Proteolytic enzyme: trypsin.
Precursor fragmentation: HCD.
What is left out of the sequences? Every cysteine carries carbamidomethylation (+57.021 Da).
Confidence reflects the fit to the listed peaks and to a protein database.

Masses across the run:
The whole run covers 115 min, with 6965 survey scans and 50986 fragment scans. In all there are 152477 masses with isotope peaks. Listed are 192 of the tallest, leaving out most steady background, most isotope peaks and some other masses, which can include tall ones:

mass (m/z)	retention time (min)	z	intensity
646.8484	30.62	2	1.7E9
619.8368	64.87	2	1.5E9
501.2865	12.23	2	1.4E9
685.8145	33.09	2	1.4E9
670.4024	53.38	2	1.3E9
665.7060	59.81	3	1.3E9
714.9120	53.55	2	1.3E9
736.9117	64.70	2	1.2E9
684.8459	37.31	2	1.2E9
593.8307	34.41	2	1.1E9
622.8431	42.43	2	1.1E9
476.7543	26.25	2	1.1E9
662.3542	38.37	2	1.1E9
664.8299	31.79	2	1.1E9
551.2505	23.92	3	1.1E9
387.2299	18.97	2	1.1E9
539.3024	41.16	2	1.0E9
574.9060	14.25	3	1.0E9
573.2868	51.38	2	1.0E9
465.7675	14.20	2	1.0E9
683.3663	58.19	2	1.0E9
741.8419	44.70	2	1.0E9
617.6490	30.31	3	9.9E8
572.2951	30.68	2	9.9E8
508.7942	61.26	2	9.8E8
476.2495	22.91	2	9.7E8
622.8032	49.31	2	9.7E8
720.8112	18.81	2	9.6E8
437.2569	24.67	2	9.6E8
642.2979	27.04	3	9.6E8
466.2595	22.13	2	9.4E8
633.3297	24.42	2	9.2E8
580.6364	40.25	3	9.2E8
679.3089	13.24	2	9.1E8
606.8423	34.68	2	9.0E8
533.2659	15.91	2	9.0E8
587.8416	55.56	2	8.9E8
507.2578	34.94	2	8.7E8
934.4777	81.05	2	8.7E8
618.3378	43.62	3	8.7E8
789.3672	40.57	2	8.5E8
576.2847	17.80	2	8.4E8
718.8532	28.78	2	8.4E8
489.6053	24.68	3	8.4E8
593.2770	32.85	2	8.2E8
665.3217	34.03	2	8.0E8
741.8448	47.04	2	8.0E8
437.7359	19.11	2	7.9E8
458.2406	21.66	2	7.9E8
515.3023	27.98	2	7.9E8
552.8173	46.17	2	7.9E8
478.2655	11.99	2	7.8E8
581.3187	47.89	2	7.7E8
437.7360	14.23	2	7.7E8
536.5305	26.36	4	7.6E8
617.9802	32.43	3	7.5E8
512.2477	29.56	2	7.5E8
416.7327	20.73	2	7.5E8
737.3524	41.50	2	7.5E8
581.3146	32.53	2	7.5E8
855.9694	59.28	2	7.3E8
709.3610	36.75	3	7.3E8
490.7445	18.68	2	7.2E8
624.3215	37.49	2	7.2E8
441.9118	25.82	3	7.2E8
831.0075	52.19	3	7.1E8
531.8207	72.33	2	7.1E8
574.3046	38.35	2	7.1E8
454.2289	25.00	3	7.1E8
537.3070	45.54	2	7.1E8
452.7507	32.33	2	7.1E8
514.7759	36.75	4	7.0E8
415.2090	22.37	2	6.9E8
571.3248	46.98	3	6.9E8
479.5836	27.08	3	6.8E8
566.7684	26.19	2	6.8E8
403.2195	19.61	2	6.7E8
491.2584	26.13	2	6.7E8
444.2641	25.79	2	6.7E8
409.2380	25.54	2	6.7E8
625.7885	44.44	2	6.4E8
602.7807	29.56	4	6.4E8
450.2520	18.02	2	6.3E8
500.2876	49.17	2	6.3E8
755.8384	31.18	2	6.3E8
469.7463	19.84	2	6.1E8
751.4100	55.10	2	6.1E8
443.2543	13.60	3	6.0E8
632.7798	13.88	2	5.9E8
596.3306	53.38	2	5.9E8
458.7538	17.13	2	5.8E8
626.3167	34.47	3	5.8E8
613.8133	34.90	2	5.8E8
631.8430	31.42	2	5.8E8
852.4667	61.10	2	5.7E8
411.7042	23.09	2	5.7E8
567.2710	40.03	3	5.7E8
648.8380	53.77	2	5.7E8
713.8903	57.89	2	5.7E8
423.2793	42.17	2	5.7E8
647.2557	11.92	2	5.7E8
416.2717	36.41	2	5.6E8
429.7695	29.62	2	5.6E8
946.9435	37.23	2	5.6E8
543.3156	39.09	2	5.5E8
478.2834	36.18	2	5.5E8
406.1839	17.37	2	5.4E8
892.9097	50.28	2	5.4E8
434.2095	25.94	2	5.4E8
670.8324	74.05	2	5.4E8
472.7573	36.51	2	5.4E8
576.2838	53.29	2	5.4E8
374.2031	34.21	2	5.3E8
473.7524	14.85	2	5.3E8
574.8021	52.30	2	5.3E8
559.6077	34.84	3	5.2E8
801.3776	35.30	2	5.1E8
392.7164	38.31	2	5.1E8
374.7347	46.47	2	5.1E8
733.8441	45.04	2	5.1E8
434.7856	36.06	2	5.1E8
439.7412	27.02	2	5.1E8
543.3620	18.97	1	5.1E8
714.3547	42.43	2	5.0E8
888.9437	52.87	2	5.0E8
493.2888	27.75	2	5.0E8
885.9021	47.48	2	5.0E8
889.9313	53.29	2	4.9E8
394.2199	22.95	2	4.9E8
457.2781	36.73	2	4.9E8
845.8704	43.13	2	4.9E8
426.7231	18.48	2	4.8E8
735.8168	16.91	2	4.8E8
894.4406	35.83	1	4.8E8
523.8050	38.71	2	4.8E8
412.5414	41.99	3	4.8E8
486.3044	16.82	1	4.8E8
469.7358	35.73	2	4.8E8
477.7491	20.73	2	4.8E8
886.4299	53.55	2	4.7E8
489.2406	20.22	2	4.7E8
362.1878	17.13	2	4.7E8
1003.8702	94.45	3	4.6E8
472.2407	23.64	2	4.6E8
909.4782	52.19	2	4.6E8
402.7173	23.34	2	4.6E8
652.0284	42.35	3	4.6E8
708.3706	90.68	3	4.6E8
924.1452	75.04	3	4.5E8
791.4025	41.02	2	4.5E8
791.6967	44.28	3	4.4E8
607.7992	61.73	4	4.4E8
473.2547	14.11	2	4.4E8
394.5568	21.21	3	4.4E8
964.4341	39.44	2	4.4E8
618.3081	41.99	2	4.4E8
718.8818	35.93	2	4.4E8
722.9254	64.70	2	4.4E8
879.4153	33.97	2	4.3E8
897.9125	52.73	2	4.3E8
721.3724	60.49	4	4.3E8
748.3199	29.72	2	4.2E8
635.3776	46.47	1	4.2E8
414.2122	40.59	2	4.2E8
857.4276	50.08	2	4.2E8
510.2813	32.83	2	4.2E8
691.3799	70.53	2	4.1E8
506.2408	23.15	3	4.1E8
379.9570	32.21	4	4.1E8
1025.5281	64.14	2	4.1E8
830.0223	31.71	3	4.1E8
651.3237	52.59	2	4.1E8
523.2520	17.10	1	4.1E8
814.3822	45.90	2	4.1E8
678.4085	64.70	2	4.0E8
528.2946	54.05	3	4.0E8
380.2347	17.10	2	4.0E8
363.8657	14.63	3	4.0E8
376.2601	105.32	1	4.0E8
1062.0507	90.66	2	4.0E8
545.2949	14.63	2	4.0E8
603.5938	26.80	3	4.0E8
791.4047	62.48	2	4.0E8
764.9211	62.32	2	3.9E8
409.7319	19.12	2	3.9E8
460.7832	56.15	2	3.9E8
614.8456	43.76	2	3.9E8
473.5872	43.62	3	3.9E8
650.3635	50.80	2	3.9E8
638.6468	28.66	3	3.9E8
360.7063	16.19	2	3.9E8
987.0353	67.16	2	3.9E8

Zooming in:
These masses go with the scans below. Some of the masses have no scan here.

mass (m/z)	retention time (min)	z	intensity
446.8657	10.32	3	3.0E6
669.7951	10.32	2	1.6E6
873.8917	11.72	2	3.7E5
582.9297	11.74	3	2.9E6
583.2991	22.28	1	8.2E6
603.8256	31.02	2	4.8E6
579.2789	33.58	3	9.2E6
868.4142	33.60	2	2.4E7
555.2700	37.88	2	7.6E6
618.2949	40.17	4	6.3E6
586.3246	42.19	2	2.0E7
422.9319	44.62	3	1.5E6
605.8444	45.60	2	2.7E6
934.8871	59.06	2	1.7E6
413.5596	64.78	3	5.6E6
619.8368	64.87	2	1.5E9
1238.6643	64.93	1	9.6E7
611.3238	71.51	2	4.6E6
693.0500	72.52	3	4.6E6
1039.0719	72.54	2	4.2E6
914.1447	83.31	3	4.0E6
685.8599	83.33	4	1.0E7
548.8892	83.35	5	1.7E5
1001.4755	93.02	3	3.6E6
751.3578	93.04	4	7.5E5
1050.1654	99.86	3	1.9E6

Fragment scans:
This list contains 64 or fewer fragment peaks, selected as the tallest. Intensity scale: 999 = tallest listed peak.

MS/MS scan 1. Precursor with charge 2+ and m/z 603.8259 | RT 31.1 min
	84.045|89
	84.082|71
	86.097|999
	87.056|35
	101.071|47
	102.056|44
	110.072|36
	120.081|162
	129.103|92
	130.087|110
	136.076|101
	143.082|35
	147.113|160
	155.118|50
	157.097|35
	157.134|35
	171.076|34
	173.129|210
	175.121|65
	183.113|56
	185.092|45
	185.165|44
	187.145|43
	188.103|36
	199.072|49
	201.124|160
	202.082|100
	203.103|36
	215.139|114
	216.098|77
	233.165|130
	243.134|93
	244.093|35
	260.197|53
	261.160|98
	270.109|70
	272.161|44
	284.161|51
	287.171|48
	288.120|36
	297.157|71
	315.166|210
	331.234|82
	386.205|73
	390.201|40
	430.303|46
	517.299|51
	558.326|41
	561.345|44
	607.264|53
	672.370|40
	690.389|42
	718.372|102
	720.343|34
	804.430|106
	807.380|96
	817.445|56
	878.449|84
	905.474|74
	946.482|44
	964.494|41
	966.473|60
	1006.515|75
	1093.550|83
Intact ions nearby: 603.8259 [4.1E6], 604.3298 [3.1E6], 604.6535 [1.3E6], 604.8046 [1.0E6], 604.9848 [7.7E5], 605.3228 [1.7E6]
Suggested sequence: LSTTNEMVAIK (99%)
What each peak is:
y1	147.11
y2	260.20
y3	331.23
y4	430.30
y5	561.35
y6	690.39
y7	804.43
y8	905.47
y9	1006.52
y10	1093.55
b2	201.12
y1-H2O	129.10
y1-NH3	130.09
y6-H2O	672.37
b2-H2O	183.11
b3-H2O	284.16
a2	173.13
int. TT-H2O	185.09
int. TN-CO	188.10
int. TT	203.10
int. TN	216.10
int. NE	244.09
imm E-H2O	84.05
imm K-NH3	84.08
imm L/I	86.10
imm N	87.06
imm E	102.06

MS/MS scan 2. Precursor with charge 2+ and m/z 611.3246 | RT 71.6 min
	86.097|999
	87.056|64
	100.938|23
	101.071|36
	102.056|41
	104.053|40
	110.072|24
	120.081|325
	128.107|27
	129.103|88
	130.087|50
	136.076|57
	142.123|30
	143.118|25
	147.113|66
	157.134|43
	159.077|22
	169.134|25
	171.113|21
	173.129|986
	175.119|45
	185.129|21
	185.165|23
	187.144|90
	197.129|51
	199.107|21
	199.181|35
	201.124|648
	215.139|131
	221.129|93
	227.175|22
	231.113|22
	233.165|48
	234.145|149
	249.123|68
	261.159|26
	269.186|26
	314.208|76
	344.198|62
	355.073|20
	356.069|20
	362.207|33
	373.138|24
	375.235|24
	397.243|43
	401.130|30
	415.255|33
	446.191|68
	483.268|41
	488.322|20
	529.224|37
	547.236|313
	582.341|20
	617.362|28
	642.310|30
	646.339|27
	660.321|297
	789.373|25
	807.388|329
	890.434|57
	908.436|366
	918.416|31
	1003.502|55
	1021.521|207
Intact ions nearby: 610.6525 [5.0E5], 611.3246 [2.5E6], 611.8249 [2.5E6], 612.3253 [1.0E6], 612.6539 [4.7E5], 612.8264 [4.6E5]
Suggested sequence: SLLTFLTN[-17.0265]DSK (75%)
What each peak is:
y1	147.11
y2	234.15
y4	446.19
y5	547.24
y6	660.32
y7	807.39
y8	908.44
y9	1021.52
b2	201.12
b3	314.21
b4	415.26
y1-H2O	129.10
y1-NH3	130.09
y5-H2O	529.22
y6-H2O	642.31
y7-H2O	789.37
y8-H2O	890.43
y9-H2O	1003.50
b4-H2O	397.24
a2	173.13
int. LT-CO	187.14
int. LT-H2O	197.13
int. LL-CO	199.18
int. LT	215.14
int. TF-CO	221.13
int. LL	227.18
int. TF-H2O	231.11
int. FL-CO	233.17
int. TF	249.12
int. FL	261.16
int. LTF-H2O	344.20
int. LTF	362.21
int. TN[-17.0265]DS	401.13
imm L/I	86.10
imm F	120.08

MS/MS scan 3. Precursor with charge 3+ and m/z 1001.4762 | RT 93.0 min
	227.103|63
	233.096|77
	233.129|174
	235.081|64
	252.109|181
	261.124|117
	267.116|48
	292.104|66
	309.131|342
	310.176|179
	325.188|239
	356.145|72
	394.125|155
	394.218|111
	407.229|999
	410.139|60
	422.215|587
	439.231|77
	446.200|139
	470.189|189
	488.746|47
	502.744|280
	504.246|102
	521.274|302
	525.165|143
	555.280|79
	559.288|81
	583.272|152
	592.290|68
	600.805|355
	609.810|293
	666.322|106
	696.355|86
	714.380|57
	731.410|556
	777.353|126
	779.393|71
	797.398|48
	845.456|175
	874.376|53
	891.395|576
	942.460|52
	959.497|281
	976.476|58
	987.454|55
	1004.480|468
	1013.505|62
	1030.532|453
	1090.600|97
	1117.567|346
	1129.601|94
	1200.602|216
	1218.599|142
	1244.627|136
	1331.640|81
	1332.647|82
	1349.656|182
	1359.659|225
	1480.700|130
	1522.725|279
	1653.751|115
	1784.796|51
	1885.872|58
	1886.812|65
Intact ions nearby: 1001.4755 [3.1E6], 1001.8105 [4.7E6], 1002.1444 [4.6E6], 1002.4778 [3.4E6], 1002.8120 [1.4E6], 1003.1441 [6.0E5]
Suggested sequence: NHGIPEENIITMMYDDVANNPLNPYK (99%)
What each peak is:
y2	310.18
y3	407.23
y4	521.27
y6	731.41
y7	845.46
y8	959.50
y9	1030.53
y10	1129.60
y11	1244.63
y12	1359.66
y13	1522.73
y14	1653.75
y15	1784.80
b2	252.11
b3	309.13
b4	422.22
b7	777.35
b8	891.40
b8^2	446.20
b9	1004.48
b9^2	502.74
b10	1117.57
b10^2	559.29
b11^2	609.81
b12	1349.66
b13	1480.70
y4-NH3	504.25
y6-NH3	714.38
y8-NH3	942.46
y9-NH3	1013.51
b2-NH3	235.08
b3-NH3	292.10
b8-NH3	874.38
b9-NH3	987.45
b11-H2O	1200.60
b11-H2O^2	600.81
b12-H2O	1331.64
b12-H2O^2	666.32
a4	394.22
int. PE	227.10
int. TM	233.10
int. PY-CO	233.13
int. PY	261.12
int. NPL	325.19
int. PEE	356.15
int. YDD	394.13
int. MYD	410.14
int. NNPL	439.23
int. PEEN	470.19
int. MYDD	525.17
int. PEENI	583.27
int. PEENII	696.36
b12-H2O iso1	1332.65

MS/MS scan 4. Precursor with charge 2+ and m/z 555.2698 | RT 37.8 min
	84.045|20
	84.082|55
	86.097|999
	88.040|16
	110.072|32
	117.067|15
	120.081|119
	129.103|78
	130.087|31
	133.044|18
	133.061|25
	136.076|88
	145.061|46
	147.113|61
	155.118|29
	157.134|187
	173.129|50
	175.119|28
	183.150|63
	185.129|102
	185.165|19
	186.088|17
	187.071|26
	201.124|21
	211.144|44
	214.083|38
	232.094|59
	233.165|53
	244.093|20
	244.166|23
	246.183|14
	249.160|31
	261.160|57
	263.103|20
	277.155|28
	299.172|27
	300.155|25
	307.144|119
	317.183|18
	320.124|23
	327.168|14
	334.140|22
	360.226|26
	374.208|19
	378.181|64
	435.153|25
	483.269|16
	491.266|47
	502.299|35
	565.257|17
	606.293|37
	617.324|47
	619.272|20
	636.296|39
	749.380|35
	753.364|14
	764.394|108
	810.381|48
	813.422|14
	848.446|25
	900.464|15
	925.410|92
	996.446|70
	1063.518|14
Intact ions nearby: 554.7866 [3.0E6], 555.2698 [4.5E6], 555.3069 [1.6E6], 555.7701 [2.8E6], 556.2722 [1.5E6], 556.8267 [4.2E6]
Suggested sequence: IADGFDLACK (99%)
What each peak is:
y1	147.11
y2	307.14
y3	378.18
y4	491.27
y5	606.29
y6	753.36
y7	810.38
y8	925.41
y9	996.45
b2	185.13
b3	300.16
b6	619.27
y1-H2O	129.10
y1-NH3	130.09
a2	157.13
int. AD	187.07
int. ADG	244.09
int. FD	263.10
int. DGF	320.12
int. DGFD	435.15
imm K-NH3	84.08
imm L/I	86.10
imm D	88.04
imm F	120.08
imm C(cam)	133.04
Likely interfering peptide: SGSIFDAANVK/2 at m/z 554.79, with b2 145.06, b3 232.09, y2 246.18, y3 360.23, y5 502.30, y6 617.32, y7 764.39

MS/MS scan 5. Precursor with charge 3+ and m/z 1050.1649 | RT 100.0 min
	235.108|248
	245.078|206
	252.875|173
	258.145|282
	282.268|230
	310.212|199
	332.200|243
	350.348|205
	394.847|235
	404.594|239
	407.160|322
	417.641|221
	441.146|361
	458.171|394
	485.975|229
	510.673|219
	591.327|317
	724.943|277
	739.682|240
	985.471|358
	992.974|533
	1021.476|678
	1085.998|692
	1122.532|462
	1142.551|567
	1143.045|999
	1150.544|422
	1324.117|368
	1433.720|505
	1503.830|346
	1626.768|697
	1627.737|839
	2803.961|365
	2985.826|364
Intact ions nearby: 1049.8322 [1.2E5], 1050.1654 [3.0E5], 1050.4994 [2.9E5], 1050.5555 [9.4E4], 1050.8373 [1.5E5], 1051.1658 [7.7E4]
Suggested sequence: ALFSGDCILGEGTTVFEDLHDYMTSLQK picked at isotope +1 (90%)
What each peak is:
y8	985.47
y9	1122.53
y13	1626.77
y17^2	992.97
y19^2	1086.00
y20^2	1142.55
b3	332.20
y2-NH3	258.15
int. FSGD	407.16
y20^2 iso1	1143.05

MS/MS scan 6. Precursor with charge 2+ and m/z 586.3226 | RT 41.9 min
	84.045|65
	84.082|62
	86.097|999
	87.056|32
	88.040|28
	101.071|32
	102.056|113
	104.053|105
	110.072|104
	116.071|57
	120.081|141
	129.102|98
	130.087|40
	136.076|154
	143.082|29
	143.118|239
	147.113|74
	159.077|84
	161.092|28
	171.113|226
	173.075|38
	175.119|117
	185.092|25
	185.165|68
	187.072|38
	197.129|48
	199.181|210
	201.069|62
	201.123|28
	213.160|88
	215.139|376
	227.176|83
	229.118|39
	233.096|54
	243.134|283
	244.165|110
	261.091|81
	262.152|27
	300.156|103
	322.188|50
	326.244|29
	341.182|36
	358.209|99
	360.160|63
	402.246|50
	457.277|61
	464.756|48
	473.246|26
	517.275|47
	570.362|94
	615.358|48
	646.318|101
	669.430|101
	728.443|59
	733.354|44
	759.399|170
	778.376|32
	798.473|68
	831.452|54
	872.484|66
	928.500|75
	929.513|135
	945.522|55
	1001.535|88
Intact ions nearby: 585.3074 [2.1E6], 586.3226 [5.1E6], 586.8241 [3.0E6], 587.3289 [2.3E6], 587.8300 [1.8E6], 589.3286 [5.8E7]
Suggested sequence: LEMEVIVNPK (99%)
What each peak is:
y1	147.11
y2	244.17
y3	358.21
y4	457.28
y5	570.36
y6	669.43
y7	798.47
y8	929.51
b2	243.13
y1-H2O	129.10
y1-NH3	130.09
y3-NH3	341.18
a2	215.14
int. VI-CO	185.17
int. EV-CO	201.12
int. VI	213.16
int. EV	229.12
int. EM-CO	233.10
int. EM	261.09
int. MEV	360.16
int. MEVI	473.25
imm E-H2O	84.05
imm K-NH3	84.08
imm L/I	86.10
imm N	87.06
imm E	102.06
imm M	104.05

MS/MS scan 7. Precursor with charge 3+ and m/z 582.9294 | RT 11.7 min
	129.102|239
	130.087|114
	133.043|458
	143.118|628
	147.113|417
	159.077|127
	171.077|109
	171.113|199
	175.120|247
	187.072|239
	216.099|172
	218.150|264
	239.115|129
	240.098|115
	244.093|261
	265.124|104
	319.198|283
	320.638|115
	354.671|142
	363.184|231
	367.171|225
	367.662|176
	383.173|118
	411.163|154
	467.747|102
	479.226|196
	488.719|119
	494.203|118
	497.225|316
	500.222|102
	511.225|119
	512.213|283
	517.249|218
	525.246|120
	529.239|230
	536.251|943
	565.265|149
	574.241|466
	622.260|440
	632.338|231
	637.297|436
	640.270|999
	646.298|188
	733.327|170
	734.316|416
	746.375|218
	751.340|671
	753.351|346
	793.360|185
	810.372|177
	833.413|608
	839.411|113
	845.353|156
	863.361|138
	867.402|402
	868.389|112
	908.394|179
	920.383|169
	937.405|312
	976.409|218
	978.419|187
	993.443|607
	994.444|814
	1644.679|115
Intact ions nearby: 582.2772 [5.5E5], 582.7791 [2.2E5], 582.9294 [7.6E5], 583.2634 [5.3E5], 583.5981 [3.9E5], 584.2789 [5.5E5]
Suggested sequence: DGTHTQLGGENTGCTAK (99%)
What each peak is:
y1	147.11
y2	218.15
y3	319.20
y4	479.23
y5	536.25
y6	637.30
y7	751.34
y9	937.41
b4	411.16
b5	512.21
b6	640.27
b6^2	320.64
b7	753.35
b8	810.37
b9	867.40
y1-H2O	129.10
y1-NH3	130.09
y7-H2O	733.33
y7-NH3	734.32
y7-H2O^2	367.17
y7-NH3^2	367.66
y8-NH3	863.36
y9-NH3	920.38
y10-H2O	976.41
b5-H2O	494.20
b6-H2O	622.26
b10-H2O	978.42
int. LG-CO	143.12
int. GT	159.08
int. LG	171.11
int. GE	187.07
int. NT	216.10
int. TH	239.12
int. EN	244.09
imm C(cam)	133.04

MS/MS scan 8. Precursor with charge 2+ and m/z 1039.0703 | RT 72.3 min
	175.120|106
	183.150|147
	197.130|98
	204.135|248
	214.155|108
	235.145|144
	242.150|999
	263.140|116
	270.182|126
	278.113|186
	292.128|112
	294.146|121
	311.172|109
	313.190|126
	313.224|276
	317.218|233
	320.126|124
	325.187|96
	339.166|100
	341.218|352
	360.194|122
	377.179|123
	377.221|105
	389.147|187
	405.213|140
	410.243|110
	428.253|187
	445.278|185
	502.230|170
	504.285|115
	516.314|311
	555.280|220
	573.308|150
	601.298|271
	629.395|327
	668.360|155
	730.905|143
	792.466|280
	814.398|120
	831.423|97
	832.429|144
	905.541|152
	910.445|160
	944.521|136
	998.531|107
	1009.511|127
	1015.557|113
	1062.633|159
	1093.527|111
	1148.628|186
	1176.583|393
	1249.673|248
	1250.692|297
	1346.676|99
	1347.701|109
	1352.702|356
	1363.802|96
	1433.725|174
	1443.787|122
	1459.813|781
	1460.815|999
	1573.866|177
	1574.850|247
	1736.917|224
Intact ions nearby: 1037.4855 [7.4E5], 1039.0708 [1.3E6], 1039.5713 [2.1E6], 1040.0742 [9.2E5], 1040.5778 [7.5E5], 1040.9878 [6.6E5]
Suggested sequence: AGIVYNPITNELYLAQLGK (99%)
What each peak is:
y2	204.14
y3	317.22
y4	445.28
y5	516.31
y6	629.40
y7	792.47
y8	905.54
y10	1148.63
y11	1249.67
y13	1459.81
y14	1573.87
y15	1736.92
b3	242.15
b4	341.22
b5	504.29
y4-NH3	428.25
b6-NH3	601.30
a3	214.16
a4	313.22
int. VY-CO	235.15
int. VY	263.14
int. GIV	270.18
int. YN	278.11
int. LAQ	313.19
int. NPI	325.19
int. VYN	377.18
int. PITNE	555.28
int. PITNEL	668.36
y13 iso1	1460.82

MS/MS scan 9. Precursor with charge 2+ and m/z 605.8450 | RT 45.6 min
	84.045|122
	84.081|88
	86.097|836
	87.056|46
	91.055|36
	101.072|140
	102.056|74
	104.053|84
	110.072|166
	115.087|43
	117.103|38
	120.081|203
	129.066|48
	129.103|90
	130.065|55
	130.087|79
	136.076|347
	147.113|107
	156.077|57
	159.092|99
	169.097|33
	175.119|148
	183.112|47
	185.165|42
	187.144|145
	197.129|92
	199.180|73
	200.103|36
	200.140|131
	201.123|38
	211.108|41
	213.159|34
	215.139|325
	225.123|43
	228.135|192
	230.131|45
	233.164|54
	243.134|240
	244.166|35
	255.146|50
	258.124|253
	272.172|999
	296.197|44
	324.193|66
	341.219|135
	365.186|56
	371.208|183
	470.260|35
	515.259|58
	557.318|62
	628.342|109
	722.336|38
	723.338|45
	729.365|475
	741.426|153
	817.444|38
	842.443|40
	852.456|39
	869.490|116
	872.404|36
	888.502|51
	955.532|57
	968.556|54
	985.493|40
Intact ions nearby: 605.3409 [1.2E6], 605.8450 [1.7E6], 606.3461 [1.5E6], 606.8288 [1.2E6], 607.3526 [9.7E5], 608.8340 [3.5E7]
Suggested sequence: ELVQLIQDPR (50%); or ELVQIIQDPR (50%)
What each peak is for the leading candidate:
y1	175.12
y2	272.17
y4	515.26
y5	628.34
y6	741.43
y7	869.49
y8	968.56
b2	243.13
b4	470.26
y2-NH3	255.15
y7-NH3	852.46
b2-H2O	225.12
b3-H2O	324.19
a1	102.06
a2	215.14
int. LV-CO	185.17
int. VQ-CO	200.14
int. LV	213.16
int. VQ	228.14
int. LVQ	341.22
imm E-H2O	84.05
imm L/I	86.10
imm Q	101.07

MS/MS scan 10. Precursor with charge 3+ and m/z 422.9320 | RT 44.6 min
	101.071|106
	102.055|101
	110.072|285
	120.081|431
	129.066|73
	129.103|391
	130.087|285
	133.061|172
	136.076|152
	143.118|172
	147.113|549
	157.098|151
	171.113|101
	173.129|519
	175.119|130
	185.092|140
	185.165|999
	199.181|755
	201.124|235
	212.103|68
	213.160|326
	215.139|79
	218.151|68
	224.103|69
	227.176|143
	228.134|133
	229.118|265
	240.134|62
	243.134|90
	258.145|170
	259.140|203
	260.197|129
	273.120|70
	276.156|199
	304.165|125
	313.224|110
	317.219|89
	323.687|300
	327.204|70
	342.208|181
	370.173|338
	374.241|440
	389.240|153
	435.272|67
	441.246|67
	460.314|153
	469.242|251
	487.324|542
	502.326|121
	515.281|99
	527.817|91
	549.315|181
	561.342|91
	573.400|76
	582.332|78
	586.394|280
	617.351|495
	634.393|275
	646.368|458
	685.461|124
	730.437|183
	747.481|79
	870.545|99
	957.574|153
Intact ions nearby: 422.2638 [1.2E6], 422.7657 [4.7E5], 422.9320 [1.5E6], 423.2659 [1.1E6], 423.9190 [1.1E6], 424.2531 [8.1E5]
Suggested sequence: VLPSGQVVLGGIK (50%); or VLPSGQVVLGGLK (50%)
What each peak is for the leading candidate:
y1	147.11
y2	260.20
y3	317.22
y4	374.24
y5	487.32
y6	586.39
y7	685.46
y9	870.55
y10	957.57
y11^2	527.82
b2	213.16
b6	582.33
y1-H2O	129.10
y1-NH3	130.09
a2	185.17
int. LGG	228.13
int. SGQ	273.12
int. QVV	327.20
int. PSGQ	370.17
int. PSGQV	469.24
imm Q	101.07

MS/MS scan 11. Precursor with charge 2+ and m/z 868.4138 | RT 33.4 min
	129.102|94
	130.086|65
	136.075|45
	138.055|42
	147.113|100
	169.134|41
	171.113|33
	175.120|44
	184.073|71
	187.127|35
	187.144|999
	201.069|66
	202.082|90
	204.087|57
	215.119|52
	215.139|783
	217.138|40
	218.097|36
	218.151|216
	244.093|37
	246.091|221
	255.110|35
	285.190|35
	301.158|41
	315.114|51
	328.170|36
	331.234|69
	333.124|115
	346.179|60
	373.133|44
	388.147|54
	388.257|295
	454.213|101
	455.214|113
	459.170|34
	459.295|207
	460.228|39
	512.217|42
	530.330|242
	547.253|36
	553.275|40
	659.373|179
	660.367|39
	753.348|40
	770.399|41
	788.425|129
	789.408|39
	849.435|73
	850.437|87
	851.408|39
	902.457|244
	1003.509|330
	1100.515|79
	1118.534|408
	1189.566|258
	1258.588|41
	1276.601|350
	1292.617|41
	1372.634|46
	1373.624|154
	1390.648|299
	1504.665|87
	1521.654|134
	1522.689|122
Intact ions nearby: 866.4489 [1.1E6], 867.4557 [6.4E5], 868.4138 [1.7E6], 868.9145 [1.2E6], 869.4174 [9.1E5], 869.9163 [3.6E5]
Suggested sequence: TLMNSADTNEEAAGLAK (99%)
What each peak is:
y1	147.11
y2	218.15
y3	331.23
y4	388.26
y5	459.30
y6	530.33
y7	659.37
y8	788.43
y9	902.46
y10	1003.51
y11	1118.53
y12	1189.57
y13	1276.60
y14	1390.65
b2	215.14
b3	346.18
b4	460.23
b5	547.25
y1-H2O	129.10
y1-NH3	130.09
y8-H2O	770.40
y11-H2O	1100.52
y13-H2O	1258.59
y14-H2O	1372.63
y14-NH3	1373.62
y15-NH3	1504.67
b3-H2O	328.17
a2	187.14
int. GL	171.11
int. NS-H2O	184.07
int. NS	202.08
int. MN-CO	218.10
int. NE	244.09
int. MN	246.09
int. MNS-H2O	315.11
int. MNS	333.12
int. NEE	373.13
int. NSAD	388.15

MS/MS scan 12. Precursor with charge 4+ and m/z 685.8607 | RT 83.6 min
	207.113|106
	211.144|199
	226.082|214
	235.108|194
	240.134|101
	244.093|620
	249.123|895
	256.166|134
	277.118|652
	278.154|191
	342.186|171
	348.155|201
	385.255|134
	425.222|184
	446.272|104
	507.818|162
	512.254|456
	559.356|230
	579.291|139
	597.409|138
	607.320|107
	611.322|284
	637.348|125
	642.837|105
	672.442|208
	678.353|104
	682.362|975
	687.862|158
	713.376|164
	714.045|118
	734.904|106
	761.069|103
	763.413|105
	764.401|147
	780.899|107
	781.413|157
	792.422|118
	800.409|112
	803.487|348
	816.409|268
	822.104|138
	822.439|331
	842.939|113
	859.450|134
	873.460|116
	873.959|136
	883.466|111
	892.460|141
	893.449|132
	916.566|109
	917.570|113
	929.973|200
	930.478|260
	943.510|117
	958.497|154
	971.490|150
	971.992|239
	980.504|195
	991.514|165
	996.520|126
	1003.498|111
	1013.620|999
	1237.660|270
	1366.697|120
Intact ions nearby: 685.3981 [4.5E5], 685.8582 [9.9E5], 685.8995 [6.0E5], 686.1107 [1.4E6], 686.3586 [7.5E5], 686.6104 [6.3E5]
Suggested sequence: FEALAAHDALVEVHGALNTVAVSFMK (99%)
What each peak is:
y2	278.15
y3	425.22
y4	512.25
y5	611.32
y6	682.36
y9	996.52
y12	1237.66
y13^2	687.86
y18^2	943.51
y20^3	713.38
y24^3	822.10
b2	277.12
b3	348.16
b13	1366.70
b15^2	780.90
b16^2	816.41
b18^2	929.97
b19^2	980.50
y7-H2O	763.41
y7-NH3	764.40
y16-NH3^2	842.94
b19-H2O^2	971.49
b19-NH3^2	971.99
a2	249.12
int. SF-CO	207.11
int. SF	235.11
int. ALA	256.17
y24^3 iso1	822.44
b18^2 iso1	930.48

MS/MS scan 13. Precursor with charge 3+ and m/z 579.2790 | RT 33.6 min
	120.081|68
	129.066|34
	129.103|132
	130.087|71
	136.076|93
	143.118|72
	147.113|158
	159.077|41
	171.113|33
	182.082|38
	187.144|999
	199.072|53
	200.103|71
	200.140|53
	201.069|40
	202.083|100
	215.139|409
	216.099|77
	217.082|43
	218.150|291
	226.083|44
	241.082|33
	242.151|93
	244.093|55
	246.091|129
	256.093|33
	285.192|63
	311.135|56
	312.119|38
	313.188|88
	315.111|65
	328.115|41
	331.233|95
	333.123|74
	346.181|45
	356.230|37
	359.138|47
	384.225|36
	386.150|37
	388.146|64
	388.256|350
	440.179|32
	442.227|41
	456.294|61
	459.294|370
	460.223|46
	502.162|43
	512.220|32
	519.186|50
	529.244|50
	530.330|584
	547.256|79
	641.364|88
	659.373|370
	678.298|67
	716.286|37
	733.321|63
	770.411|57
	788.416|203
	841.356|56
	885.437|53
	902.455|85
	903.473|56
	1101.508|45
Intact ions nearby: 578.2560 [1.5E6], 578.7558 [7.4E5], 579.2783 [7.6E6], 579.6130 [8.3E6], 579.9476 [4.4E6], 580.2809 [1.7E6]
The same neutral mass as scan 11, in a different charge state and at about the same time. Shared peaks include that scan's y2, y3, y4, y5, y6, y7, y8 and y9.
Suggested sequence: TLMNSADTNEEAAGLAK (99%)
What each peak is:
y1	147.11
y2	218.15
y3	331.23
y4	388.26
y5	459.29
y6	530.33
y7	659.37
y8	788.42
y9	902.46
b2	215.14
b3	346.18
b4	460.22
b5	547.26
b7	733.32
y1-H2O	129.10
y1-NH3	130.09
y2-H2O	200.14
y7-H2O	641.36
y8-H2O	770.41
y9-NH3	885.44
y11-NH3	1101.51
b5-H2O	529.24
a2	187.14
int. AG	129.07
int. GL-CO	143.12
int. SA	159.08
int. GL	171.11
int. DT-H2O	199.07
int. AAG	200.10
int. NS	202.08
int. TN	216.10
int. DT	217.08
int. NE-H2O	226.08
int. AGL	242.15
int. NE	244.09
int. MN	246.09
int. AAGL	313.19
int. MNS-H2O	315.11
int. MNS	333.12
int. NSAD	388.15

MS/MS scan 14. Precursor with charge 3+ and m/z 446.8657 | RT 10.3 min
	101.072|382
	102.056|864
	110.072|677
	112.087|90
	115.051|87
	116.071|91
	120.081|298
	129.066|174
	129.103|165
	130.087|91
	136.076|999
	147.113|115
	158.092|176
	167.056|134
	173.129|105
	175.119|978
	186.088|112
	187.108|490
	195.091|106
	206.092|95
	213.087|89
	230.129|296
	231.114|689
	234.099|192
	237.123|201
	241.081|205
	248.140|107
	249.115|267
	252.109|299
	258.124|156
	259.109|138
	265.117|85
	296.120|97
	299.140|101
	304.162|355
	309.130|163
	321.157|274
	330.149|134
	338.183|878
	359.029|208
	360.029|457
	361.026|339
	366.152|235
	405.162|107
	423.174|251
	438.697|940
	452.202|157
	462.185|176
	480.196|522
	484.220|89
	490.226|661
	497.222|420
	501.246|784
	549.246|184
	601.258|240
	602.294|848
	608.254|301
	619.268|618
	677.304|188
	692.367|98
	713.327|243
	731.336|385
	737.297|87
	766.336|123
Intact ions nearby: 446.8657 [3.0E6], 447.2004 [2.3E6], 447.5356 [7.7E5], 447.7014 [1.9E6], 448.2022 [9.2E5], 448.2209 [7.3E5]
Suggested sequence: GGHGGGGQETYYR (99%)
What each peak is:
y1	175.12
y2	338.18
y3	501.25
y4	602.29
y5	731.34
b2	115.05
b3	252.11
b4	309.13
b5	366.15
b6	423.17
b7	480.20
b8	608.25
b9	737.30
y1-NH3	158.09
y2-NH3	321.16
y3-NH3	484.22
y5-H2O	713.33
b3-H2O	234.10
b6-H2O	405.16
b7-H2O	462.19
b8-NH3^2	296.12
a7	452.20
int. GQ	186.09
int. TY-CO	237.12
int. TY	265.12
imm Q	101.07
imm E	102.06
imm H	110.07
imm R-NH3	112.09
imm Y	136.08

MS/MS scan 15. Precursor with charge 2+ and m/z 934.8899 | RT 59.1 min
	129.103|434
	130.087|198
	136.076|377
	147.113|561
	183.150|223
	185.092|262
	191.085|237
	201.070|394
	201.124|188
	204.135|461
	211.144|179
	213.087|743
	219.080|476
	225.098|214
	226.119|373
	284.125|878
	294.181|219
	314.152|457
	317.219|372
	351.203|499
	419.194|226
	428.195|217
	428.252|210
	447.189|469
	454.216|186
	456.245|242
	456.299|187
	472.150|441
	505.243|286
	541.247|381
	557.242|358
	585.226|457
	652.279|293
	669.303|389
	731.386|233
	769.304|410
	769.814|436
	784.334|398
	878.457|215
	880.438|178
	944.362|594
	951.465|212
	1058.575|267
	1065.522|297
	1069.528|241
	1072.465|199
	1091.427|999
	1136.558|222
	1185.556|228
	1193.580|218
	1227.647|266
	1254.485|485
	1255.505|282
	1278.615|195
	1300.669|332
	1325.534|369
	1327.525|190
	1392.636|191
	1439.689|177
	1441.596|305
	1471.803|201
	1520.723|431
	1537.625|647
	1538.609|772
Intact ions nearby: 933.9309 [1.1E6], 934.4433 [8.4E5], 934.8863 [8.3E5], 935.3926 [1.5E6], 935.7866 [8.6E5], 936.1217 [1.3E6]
Suggested sequence: MSLPDAYFCDQSCFK (99%)
What each peak is:
y1	147.11
y2	294.18
y3	454.22
y4	541.25
y5	669.30
y6	784.33
y7	944.36
y8	1091.43
y9	1254.49
y10	1325.53
y12	1537.63
y12^2	769.30
b2	219.08
y1-H2O	129.10
y1-NH3	130.09
y5-NH3	652.28
b2-H2O	201.07
b3-H2O	314.15
a2	191.09
int. PDA	284.13
int. PDAY	447.19
imm Y	136.08
Likely interfering peptide: HTGPGVLSMANAGPNTNGSQFFLCTVK/3 at m/z 935.79, with b9 880.44, b11 1065.52, b12 1136.56, b13 1193.58

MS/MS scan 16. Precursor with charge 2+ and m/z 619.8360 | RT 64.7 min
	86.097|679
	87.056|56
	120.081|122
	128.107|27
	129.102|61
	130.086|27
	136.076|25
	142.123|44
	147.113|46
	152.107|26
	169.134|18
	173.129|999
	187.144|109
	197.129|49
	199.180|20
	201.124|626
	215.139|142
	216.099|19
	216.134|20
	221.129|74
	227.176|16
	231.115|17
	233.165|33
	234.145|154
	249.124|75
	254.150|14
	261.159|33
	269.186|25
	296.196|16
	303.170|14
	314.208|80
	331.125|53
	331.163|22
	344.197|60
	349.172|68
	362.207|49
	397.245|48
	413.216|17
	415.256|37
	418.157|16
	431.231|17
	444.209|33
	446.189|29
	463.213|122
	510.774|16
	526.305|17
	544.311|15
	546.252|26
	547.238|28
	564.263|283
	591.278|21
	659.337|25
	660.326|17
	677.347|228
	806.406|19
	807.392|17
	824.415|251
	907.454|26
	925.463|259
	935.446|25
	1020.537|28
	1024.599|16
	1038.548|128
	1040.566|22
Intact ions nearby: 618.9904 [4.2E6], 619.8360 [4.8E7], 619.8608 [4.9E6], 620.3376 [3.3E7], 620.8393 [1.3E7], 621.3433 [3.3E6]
Suggested sequence: SLLTFLTNDSK (99%)
What each peak is:
y1	147.11
y2	234.15
y3	349.17
y4	463.21
y5	564.26
y6	677.35
y7	824.42
y8	925.46
y9	1038.55
b2	201.12
b3	314.21
b4	415.26
y1-H2O	129.10
y1-NH3	130.09
y2-H2O	216.13
y3-H2O	331.16
y4-NH3	446.19
y5-H2O	546.25
y5-NH3	547.24
y6-H2O	659.34
y6-NH3	660.33
y7-H2O	806.41
y7-NH3	807.39
y8-H2O	907.45
y9-H2O	1020.54
y9-H2O^2	510.77
b3-H2O	296.20
b4-H2O	397.25
b5-H2O	544.31
a2	173.13
int. LT-CO	187.14
int. LT-H2O	197.13
int. LL-CO	199.18
int. LT	215.14
int. TN	216.10
int. TF-CO	221.13
int. LL	227.18
int. TF-H2O	231.12
int. FL-CO	233.17
int. TF	249.12
int. FL	261.16
int. TND	331.13
int. LTF-H2O	344.20
int. LTF	362.21
int. TNDS	418.16
int. LTND	444.21
imm L/I	86.10
imm N	87.06
imm F	120.08

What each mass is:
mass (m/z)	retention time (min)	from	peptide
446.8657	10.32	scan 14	GGHGGGGQETYYR
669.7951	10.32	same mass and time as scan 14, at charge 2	GGHGGGGQETYYR
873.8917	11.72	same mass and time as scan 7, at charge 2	DGTHTQLGGENTGCTAK
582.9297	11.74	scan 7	DGTHTQLGGENTGCTAK
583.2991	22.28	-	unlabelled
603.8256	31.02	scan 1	LSTTNEMVAIK
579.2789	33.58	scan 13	TLMNSADTNEEAAGLAK
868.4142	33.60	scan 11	TLMNSADTNEEAAGLAK
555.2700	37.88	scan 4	IADGFDLACK
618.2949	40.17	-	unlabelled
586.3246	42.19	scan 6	LEMEVIVNPK
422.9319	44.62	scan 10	VLPSGQVVLGGIK (I or L uncertain)
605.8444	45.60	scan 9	ELVQLIQDPR (I or L uncertain)
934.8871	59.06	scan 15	MSLPDAYFCDQSCFK
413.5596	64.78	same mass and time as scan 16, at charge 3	SLLTFLTNDSK
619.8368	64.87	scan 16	SLLTFLTNDSK
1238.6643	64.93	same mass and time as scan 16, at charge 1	SLLTFLTNDSK
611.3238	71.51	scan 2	SLLTFLTN[-17.0265]DSK (uncertain)
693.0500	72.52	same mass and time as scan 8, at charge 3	AGIVYNPITNELYLAQLGK
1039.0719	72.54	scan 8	AGIVYNPITNELYLAQLGK
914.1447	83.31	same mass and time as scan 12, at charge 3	FEALAAHDALVEVHGALNTVAVSFMK
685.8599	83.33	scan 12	FEALAAHDALVEVHGALNTVAVSFMK
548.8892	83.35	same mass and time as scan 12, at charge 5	FEALAAHDALVEVHGALNTVAVSFMK
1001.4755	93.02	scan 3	NHGIPEENIITMMYDDVANNPLNPYK
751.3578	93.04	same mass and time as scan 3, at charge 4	NHGIPEENIITMMYDDVANNPLNPYK
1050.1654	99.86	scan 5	ALFSGDCILGEGTTVFEDLHDYMTSLQK picked at isotope +1